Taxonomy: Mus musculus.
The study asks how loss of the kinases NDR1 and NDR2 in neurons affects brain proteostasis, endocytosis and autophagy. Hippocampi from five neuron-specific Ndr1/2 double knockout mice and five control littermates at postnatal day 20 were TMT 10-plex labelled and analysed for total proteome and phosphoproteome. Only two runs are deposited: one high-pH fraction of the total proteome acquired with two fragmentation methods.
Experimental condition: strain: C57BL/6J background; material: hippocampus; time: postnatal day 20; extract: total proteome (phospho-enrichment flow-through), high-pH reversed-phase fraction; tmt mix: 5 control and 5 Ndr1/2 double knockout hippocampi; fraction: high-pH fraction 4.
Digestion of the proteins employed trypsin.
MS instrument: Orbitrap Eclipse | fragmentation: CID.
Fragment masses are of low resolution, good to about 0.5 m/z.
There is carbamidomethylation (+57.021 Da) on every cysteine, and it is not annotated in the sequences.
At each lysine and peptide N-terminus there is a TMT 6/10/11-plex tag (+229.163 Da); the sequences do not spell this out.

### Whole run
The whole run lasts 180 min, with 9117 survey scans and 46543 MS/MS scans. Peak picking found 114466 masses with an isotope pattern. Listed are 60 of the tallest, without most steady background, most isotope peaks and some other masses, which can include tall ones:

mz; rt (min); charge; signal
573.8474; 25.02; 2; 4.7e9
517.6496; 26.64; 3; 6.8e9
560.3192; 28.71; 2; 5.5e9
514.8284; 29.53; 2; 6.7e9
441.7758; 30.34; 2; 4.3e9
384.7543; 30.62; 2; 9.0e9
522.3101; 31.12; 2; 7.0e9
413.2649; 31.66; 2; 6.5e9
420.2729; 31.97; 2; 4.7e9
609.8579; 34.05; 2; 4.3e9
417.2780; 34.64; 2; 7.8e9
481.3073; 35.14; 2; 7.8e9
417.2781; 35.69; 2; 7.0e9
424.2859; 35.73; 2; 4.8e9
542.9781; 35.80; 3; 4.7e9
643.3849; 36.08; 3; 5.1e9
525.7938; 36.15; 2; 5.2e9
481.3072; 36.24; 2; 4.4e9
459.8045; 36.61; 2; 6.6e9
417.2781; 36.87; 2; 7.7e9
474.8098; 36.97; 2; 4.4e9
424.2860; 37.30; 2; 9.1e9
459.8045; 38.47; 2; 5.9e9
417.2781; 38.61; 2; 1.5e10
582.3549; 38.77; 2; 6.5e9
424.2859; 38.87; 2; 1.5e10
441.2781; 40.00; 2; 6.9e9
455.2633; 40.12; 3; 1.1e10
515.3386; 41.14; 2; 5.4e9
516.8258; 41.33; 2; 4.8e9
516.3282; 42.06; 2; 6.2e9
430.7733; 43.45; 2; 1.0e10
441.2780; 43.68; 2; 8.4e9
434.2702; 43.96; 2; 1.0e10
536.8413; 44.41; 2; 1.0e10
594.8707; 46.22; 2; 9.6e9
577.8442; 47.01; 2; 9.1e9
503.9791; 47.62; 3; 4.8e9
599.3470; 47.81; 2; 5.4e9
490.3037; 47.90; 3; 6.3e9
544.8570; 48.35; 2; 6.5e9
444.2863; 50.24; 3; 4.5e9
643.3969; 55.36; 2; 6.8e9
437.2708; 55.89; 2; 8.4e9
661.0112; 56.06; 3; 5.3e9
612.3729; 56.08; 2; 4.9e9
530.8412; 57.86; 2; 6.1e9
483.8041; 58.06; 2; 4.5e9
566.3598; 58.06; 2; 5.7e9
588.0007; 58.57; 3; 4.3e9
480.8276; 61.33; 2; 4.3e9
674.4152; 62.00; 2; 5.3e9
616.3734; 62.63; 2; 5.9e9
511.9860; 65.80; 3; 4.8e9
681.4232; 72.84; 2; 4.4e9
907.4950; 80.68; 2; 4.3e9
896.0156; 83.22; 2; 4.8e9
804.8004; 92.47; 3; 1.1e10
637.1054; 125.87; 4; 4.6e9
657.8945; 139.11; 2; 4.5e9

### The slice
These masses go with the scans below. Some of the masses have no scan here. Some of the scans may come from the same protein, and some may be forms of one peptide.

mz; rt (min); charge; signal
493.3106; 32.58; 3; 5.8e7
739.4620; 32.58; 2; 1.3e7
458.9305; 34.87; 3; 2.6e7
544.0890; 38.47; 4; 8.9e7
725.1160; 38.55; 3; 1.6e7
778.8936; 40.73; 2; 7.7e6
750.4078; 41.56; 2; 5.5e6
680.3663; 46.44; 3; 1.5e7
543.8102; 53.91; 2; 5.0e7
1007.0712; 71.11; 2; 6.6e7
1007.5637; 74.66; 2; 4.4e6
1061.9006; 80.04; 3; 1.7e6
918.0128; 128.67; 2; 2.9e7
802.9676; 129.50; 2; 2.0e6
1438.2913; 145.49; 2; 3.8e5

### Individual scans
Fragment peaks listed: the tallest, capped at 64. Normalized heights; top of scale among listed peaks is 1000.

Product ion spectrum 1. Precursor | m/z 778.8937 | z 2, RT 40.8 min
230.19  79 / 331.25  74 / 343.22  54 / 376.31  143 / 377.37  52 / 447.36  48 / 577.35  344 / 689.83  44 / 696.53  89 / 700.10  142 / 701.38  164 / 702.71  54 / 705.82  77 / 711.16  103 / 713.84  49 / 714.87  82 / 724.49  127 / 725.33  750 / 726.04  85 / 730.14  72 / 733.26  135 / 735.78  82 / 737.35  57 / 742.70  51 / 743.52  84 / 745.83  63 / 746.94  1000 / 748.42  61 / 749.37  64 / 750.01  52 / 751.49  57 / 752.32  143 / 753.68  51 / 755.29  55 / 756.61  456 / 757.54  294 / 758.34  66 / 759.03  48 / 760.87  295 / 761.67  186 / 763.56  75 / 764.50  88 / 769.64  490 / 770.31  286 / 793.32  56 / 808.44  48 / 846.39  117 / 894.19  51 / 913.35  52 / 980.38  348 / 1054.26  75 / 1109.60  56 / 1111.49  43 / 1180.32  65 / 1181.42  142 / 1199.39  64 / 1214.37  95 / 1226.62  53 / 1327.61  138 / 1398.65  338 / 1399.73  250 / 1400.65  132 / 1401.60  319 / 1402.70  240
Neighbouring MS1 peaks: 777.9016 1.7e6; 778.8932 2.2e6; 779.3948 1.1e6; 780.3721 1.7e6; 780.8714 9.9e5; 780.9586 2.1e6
Best hit: LCCTTDSNK (secure)
Protein: High affinity cAMP-specific and IBMX-insensitive 3',5'-cyclic phosphodiesterase 8B (Pde8b, E9Q4S1)
Assignments: 376.31 [y1], 577.35 [y3], 793.32 [y5], 1214.37 [y8], 343.22 [b1], 764.50 [b4], 980.38 [b6], 1181.42 [b8], 769.64 [precursor-H2O(2+)], 377.37 [y1+i]

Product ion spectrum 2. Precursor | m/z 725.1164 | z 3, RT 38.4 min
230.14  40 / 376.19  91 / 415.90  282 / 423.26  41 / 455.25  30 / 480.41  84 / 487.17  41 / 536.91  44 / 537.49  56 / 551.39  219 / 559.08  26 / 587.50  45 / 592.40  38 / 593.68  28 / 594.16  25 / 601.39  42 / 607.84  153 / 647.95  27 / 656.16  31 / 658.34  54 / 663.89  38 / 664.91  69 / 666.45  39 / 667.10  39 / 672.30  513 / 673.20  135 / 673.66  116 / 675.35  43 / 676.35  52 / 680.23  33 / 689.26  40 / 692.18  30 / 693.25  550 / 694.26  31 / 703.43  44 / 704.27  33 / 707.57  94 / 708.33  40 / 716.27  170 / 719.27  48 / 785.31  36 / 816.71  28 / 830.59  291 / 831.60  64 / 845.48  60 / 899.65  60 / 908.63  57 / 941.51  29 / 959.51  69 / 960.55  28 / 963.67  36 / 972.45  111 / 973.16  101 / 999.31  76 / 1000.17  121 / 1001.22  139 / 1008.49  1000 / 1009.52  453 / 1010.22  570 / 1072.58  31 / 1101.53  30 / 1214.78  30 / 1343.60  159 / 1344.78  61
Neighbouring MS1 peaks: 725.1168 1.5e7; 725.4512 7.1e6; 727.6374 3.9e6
Best hit: KEEQQLEPKK (secure)
Protein: Stromal membrane-associated protein 1 (Smap1, Q91VZ6)
Assignments: 376.19 [y1], 830.59 [y3], 415.90 [y3(2+)], 959.51 [y4], 480.41 [y4(2+)], 1072.58 [y5], 536.91 [y5(2+)], 664.91 [y7(2+)], 587.50 [b1], 716.27 [b2], 845.48 [b3], 423.26 [b3(2+)], 973.16 [b4], 1101.53 [b5], 551.39 [b5(2+)], 1214.78 [b6], 607.84 [b6(2+)], 1343.60 [b7], 672.30 [b7(2+)], 899.65 [b9(2+)], 941.51 [y4-H2O], 831.60 [y3+i], 960.55 [y4+i], 1344.78 [b7+i]

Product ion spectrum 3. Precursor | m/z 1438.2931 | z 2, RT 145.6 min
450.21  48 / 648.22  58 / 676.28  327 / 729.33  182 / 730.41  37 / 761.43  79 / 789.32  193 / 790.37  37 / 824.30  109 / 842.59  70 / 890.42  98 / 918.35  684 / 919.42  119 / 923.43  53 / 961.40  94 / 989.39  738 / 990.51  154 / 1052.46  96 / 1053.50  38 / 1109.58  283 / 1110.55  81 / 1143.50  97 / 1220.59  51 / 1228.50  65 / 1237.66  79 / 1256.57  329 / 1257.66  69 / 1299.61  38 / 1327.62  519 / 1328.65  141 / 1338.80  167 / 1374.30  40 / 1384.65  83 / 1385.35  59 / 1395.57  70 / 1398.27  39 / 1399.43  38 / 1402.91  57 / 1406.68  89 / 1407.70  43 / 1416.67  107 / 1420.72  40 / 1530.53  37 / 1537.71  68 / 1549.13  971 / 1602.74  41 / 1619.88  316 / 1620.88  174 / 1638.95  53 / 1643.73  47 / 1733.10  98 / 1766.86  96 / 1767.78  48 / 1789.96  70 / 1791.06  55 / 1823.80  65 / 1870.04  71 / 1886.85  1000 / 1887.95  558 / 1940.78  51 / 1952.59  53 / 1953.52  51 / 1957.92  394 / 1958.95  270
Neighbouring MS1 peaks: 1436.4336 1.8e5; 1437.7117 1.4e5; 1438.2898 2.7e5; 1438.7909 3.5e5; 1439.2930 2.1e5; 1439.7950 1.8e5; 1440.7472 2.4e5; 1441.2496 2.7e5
Best hit: YGPEIEAPGLAPLTQGPLLGPEAVTR (secure)
Protein: Protein ELFN1 (Elfn1, Q8C8T7)
Assignments: 729.33 [y7], 842.59 [y8], 1052.46 [y10], 1109.58 [y11], 1237.66 [y12], 1338.80 [y13], 1619.88 [y16], 1733.10 [y17], 1789.96 [y18], 1886.85 [y19], 1957.92 [y20], 450.21 [b2], 676.28 [b4], 789.32 [b5], 918.35 [b6], 989.39 [b7], 1143.50 [b9], 1256.57 [b10], 1327.62 [b11], 1537.71 [b13], 1638.95 [b14], 1766.86 [b15], 1823.80 [b16], 824.30 [y8-H2O], 1220.59 [y12-NH3], 1602.74 [y16-NH3], 1870.04 [y19-NH3], 1406.68 [b12-H2O], 648.22 [a4], 761.43 [a5], 890.42 [a6], 961.40 [a7], 1228.50 [a10], 1299.61 [a11], 730.41 [y7+i], 790.37 [b5+i], 919.42 [b6+i], 990.51 [b7+i], 1053.50 [y10+i], 1110.55 [y11+i], 1257.66 [b10+i], 1328.65 [b11+i], 1620.88 [y16+i], 1767.78 [b15+i], 1791.06 [y18+i], 1887.95 [y19+i], 1958.95 [y20+i]

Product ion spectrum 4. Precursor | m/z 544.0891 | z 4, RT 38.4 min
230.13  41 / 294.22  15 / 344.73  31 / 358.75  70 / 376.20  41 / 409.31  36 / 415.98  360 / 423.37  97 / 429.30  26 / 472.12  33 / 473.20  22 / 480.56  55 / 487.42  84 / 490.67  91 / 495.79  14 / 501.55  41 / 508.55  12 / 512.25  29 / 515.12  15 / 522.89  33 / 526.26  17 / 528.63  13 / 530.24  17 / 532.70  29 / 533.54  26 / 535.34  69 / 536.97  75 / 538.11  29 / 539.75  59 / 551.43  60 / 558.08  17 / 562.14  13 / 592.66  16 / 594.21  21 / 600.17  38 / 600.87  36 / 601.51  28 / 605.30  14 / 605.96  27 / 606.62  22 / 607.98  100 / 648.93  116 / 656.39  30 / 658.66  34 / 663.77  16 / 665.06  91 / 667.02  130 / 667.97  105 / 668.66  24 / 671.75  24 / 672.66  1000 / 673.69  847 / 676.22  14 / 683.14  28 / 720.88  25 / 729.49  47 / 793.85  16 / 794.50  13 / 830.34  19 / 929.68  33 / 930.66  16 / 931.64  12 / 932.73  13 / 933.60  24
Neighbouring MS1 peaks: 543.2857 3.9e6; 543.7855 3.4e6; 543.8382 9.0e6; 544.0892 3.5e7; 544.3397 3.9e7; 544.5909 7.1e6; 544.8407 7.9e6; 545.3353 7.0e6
The same neutral mass as scan 2, in a different charge state and at about the same time. Recurring here: that scan's b3(2+), b5(2+), b6(2+), b7(2+), y1, y3(2+), y5(2+) and y7(2+).
Best hit: KEEQQLEPKK (secure)
Protein: Stromal membrane-associated protein 1 (Smap1, Q91VZ6)
Assignments: 376.20 [y1], 415.98 [y3(2+)], 536.97 [y5(2+)], 600.87 [y6(2+)], 665.06 [y7(2+)], 729.49 [y8(2+)], 423.37 [b3(2+)], 487.42 [b4(2+)], 551.43 [b5(2+)], 607.98 [b6(2+)], 672.66 [b7(2+)]

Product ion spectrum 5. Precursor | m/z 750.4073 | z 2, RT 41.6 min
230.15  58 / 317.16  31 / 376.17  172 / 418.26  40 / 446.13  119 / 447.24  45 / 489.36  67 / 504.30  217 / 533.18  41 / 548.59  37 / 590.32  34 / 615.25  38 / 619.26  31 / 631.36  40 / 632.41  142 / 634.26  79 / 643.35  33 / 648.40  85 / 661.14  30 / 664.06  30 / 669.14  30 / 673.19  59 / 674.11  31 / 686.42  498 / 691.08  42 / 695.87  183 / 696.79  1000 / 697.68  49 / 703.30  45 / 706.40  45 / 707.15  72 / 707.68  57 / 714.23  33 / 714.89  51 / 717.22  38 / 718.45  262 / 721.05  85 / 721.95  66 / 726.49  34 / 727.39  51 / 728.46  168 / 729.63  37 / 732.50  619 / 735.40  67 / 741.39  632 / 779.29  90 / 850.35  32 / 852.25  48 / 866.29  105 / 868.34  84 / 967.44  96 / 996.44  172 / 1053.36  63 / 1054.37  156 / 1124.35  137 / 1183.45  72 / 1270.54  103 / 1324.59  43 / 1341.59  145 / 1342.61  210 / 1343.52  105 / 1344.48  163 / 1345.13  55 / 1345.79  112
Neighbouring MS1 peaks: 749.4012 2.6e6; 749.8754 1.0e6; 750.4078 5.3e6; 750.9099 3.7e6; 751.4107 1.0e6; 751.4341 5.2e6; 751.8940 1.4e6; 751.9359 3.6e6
Best hit: SESTSFQGAK (secure)
Protein: Protein ELFN1 (Elfn1, Q8C8T7)
Assignments: 376.17 [y1], 504.30 [y3], 632.41 [y4], 779.29 [y5], 866.29 [y6], 967.44 [y7], 1054.37 [y8], 1183.45 [y9], 317.16 [b1], 446.13 [b2], 533.18 [b3], 634.26 [b4], 721.05 [b5], 868.34 [b6], 996.44 [b7], 1053.36 [b8], 1124.35 [b9], 615.25 [y4-NH3], 703.30 [b5-H2O], 850.35 [b6-H2O], 418.26 [a2], 741.39 [precursor-H2O(2+)]

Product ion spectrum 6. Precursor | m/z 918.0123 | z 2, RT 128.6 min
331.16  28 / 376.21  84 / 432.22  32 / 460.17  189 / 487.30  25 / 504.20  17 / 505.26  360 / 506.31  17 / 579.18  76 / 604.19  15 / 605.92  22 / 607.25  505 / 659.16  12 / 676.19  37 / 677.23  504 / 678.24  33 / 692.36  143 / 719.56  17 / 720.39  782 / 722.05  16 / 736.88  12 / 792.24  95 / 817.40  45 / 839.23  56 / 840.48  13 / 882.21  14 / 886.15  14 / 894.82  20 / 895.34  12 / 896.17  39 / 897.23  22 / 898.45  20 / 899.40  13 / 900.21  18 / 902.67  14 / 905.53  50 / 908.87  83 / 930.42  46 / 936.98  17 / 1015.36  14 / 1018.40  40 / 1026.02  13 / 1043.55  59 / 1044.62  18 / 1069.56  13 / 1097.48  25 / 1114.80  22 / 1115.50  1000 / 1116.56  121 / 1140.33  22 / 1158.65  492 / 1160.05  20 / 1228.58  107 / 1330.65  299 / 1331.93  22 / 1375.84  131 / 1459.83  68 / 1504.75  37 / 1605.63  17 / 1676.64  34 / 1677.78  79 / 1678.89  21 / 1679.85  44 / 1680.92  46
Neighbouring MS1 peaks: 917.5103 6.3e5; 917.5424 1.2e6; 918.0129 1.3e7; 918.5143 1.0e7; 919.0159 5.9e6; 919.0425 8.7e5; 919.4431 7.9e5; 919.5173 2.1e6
Best hit: TEFIPLLDGDEK (secure)
Protein: Microtubule-associated protein 4 (Map4, P27546)
Assignments: 376.21 [y1], 505.26 [y2], 677.23 [y4], 792.24 [y5], 905.53 [y6], 1018.40 [y7], 1115.50 [y8], 1228.58 [y9], 1375.84 [y10], 1504.75 [y11], 331.16 [b1], 460.17 [b2], 607.25 [b3], 720.39 [b4], 817.40 [b5], 930.42 [b6], 1043.55 [b7], 1158.65 [b8], 1330.65 [b10], 1459.83 [b11], 487.30 [y2-H2O], 1097.48 [y8-H2O], 605.92 [y9-H2O(2+)], 432.22 [a2], 579.18 [a3], 692.36 [a4], 908.87 [precursor-H2O(2+)], 506.31 [y2+i], 678.24 [y4+i], 1044.62 [b7+i], 1116.56 [y8+i]

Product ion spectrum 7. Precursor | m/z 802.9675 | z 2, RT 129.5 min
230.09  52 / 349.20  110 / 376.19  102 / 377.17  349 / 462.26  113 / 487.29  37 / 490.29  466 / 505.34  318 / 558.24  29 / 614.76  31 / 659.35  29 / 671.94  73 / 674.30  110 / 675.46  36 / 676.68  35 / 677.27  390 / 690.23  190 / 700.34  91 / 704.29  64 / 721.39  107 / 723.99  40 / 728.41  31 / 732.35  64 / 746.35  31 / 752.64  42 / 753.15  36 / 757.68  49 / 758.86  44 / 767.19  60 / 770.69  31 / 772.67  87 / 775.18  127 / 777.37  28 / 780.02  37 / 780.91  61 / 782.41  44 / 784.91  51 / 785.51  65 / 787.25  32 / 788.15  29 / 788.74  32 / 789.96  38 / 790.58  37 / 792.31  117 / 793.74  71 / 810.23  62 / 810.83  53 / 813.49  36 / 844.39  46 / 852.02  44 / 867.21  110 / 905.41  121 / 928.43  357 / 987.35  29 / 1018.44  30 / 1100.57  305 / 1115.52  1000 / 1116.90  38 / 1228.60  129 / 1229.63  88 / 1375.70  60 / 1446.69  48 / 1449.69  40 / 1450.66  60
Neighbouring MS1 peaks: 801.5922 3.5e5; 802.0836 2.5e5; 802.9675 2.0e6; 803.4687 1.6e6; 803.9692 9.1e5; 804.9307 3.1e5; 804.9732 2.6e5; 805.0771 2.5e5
Relative to scan 6, this peptide measures about 230.09 Da lighter. Shared peaks include that scan's y1, y2, y4, y5, y6, y7, y8 and y9. Moved by the same mass: scan 6's b3 to 377.17 (b1 here), b4 to 490.29 (b2 here), b6 to 700.34 (b4 here), b7 to 813.49 (b5 here), b8 to 928.43 (b6 here).
Best hit: FIPLLDGDEK (secure)
Protein: Microtubule-associated protein 4 (Map4, P27546)
Assignments: 376.19 [y1], 505.34 [y2], 677.27 [y4], 792.31 [y5], 905.41 [y6], 1018.44 [y7], 1115.52 [y8], 558.24 [y8(2+)], 1228.60 [y9], 614.76 [y9(2+)], 377.17 [b1], 490.29 [b2], 700.34 [b4], 813.49 [b5], 928.43 [b6], 1100.57 [b8], 1229.63 [b9], 487.29 [y2-H2O], 659.35 [y4-H2O], 349.20 [a1], 462.26 [a2], 785.51 [a5]

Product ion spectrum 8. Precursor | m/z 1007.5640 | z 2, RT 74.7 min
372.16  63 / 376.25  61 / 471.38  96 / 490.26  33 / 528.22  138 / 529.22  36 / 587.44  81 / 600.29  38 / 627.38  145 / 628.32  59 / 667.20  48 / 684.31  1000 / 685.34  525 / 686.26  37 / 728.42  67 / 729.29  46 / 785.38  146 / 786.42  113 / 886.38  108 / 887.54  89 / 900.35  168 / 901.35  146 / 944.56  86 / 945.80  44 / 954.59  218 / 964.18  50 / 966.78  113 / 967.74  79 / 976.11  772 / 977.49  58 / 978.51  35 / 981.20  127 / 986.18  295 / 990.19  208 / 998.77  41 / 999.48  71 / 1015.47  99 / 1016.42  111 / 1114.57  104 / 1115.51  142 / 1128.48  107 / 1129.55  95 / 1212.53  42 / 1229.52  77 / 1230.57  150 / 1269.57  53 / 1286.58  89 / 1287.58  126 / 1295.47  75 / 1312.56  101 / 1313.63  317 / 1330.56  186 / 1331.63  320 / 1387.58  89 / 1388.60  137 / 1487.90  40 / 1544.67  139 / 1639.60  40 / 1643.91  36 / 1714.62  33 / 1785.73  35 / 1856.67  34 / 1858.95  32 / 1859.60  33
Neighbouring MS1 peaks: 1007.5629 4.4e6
Best hit: AAVGVTGN[+0.9840]DITTPPNK (favoured)
Protein: Microtubule-associated protein 4 (Map4, P27546), if the peptide is right
Assignments: 376.25 [y1], 490.26 [y2], 587.44 [y3], 684.31 [y4], 886.38 [y6], 999.48 [y7], 1114.57 [y8], 1286.58 [y10], 1387.58 [y11], 372.16 [b2], 471.38 [b3], 528.22 [b4], 627.38 [b5], 728.42 [b6], 900.35 [b8], 1015.47 [b9], 1128.48 [b10], 1330.56 [b12], 667.20 [y4-NH3], 1269.57 [y10-NH3], 1312.56 [b12-H2O], 1313.63 [b12-NH3], 785.38 [y5 or b7], 529.22 [b4+i], 628.32 [b5+i], 685.34 [y4+i], 1129.55 [b10+i]

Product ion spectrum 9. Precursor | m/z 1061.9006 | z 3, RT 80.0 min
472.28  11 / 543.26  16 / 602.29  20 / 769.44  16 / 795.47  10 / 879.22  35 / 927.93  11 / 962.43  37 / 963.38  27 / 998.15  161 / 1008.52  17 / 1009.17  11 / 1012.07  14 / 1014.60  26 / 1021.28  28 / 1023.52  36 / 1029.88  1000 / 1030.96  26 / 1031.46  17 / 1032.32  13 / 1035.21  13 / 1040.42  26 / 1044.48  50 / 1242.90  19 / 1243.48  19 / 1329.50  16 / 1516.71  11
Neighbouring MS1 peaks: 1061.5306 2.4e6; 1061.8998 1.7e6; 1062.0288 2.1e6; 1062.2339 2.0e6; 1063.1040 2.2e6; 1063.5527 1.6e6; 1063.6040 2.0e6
Best hit: AAVGVTGNDITTPPNKEPPPS[+79.9663]PEK (probable)
Protein: Microtubule-associated protein 4 (Map4, P27546)
Assignments: 602.29 [y3], 1014.60 [b9], 998.15 [b16(2+)], 962.43 [y7-H3PO4]

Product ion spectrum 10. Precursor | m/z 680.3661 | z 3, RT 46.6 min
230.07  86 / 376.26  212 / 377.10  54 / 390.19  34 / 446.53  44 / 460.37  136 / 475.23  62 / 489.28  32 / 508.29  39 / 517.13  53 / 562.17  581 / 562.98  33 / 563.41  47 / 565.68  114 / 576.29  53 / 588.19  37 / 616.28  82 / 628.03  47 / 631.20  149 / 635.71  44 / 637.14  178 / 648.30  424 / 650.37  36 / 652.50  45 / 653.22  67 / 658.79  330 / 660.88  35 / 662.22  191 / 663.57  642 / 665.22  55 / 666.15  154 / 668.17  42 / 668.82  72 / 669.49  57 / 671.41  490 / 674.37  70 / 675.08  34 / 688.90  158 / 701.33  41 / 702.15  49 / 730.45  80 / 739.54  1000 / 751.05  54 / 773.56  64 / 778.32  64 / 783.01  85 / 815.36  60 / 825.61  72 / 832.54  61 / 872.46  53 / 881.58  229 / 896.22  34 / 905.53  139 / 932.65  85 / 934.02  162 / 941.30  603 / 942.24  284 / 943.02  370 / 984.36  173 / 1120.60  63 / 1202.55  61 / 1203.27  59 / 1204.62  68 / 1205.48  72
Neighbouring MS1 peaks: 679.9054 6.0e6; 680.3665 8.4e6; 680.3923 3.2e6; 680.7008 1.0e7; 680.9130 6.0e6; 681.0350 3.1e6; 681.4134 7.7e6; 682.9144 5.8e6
Best hit: CGDKPNMDSTVK (secure)
Protein: Elongator complex protein 1 (Elp1, Q7TT37)
Assignments: 376.26 [y1], 475.23 [y2], 576.29 [y3], 663.57 [y4], 778.32 [y5], 1120.60 [y8], 739.54 [y9(2+)], 825.61 [y11(2+)], 390.19 [b1], 562.17 [b3], 460.37 [b4(2+)], 565.68 [b6(2+)], 631.20 [b7(2+)], 688.90 [b8(2+)], 783.01 [b10(2+)], 832.54 [b11(2+)], 730.45 [y9-H2O(2+)], 377.10 [y1+i], 562.98 [b3+i]

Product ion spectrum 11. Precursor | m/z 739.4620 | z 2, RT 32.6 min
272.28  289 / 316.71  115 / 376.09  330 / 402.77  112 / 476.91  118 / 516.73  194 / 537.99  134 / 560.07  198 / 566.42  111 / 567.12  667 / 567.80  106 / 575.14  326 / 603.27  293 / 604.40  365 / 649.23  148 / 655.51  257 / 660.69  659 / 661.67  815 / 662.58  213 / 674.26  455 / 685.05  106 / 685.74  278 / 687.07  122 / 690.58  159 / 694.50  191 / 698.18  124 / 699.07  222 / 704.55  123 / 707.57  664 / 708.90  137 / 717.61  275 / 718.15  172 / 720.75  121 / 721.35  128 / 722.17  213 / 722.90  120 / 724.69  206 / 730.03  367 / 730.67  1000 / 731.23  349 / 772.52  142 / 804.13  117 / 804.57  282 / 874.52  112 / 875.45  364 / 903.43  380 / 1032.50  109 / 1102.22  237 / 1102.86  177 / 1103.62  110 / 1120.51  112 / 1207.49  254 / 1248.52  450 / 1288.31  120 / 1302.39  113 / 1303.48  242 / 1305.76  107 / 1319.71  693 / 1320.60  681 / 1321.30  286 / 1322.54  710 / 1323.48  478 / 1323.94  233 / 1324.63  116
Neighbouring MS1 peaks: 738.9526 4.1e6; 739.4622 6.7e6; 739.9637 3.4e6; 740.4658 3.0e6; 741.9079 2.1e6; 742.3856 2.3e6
Best hit: SEEVAKK (probable)
Protein: Stromal membrane-associated protein 1 (Smap1, Q91VZ6)
Assignments: 376.09 [y1], 804.57 [y3], 903.43 [y4], 1032.50 [y5], 516.73 [y5(2+)], 575.14 [b3], 674.26 [b4], 730.67 [precursor-H2O(2+)]

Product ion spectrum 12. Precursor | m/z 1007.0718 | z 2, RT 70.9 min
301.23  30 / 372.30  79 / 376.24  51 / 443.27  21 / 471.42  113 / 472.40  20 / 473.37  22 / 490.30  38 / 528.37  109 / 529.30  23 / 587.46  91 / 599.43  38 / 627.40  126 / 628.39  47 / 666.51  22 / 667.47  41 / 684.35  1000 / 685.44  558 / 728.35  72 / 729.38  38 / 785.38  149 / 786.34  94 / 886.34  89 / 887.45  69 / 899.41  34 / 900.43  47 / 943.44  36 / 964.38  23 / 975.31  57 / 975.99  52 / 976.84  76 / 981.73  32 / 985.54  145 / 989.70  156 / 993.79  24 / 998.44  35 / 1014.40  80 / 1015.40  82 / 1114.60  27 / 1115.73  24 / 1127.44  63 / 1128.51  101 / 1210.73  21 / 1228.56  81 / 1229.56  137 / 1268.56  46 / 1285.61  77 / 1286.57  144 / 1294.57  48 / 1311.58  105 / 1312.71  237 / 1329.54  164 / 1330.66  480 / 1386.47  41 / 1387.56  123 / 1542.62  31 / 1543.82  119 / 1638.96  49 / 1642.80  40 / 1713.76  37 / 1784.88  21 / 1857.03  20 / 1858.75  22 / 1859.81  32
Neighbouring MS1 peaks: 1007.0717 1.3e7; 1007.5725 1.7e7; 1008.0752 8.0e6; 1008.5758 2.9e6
Best hit: AAVGVTGNDITTPPNK (secure)
Protein: Microtubule-associated protein 4 (Map4, P27546)
Assignments: 376.24 [y1], 490.30 [y2], 587.46 [y3], 684.35 [y4], 886.34 [y6], 1114.60 [y8], 1285.61 [y10], 1386.47 [y11], 1542.62 [y13], 301.23 [b1], 372.30 [b2], 471.42 [b3], 528.37 [b4], 627.40 [b5], 728.35 [b6], 899.41 [b8], 1014.40 [b9], 1127.44 [b10], 1329.54 [b12], 1268.56 [y10-NH3], 1311.58 [b12-H2O], 1312.71 [b12-NH3], 443.27 [a3], 599.43 [a5], 785.38 [y5 or b7], 1228.56 [y9 or b11], 472.40 [b3+i], 529.30 [b4+i], 628.39 [b5+i], 685.44 [y4+i], 729.38 [b6+i]

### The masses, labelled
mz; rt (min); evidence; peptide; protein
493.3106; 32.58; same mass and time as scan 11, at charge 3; SEEVAKK; Smap1
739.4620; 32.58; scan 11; SEEVAKK; Smap1
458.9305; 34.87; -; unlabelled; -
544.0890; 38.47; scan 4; KEEQQLEPKK; Smap1
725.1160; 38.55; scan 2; KEEQQLEPKK; Smap1
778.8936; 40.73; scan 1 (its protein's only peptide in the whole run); LCCTTDSNK; Pde8b (rests on one peptide)
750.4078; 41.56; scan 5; SESTSFQGAK; Elfn1
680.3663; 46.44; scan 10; CGDKPNMDSTVK; Elp1
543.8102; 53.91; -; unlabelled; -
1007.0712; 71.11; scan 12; AAVGVTGNDITTPPNK; Map4
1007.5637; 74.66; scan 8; AAVGVTGN[+0.9840]DITTPPNK (uncertain); Map4, if the peptide is right
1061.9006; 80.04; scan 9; AAVGVTGNDITTPPNKEPPPS[+79.9663]PEK; Map4
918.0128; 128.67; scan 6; TEFIPLLDGDEK; Map4
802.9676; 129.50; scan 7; FIPLLDGDEK; Map4
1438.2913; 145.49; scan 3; YGPEIEAPGLAPLTQGPLLGPEAVTR; Elfn1

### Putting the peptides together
- Scans 2, 4 and 11: 2 peptides of Stromal membrane-associated protein 1 (Smap1, Q91VZ6). These scans cover residues 169-178 and 267-273 of its 440 residues.
- Scans 3 and 5: 2 peptides of Protein ELFN1 (Elfn1, Q8C8T7). These scans cover residues 470-495 and 577-586 of its 828 residues.
- Scans 6, 7, 9 and 12: 4 peptides of Microtubule-associated protein 4 (Map4, P27546). These scans cover residues 45-56 and 647-670 of its 1125 residues. Scan 8 may belong here too.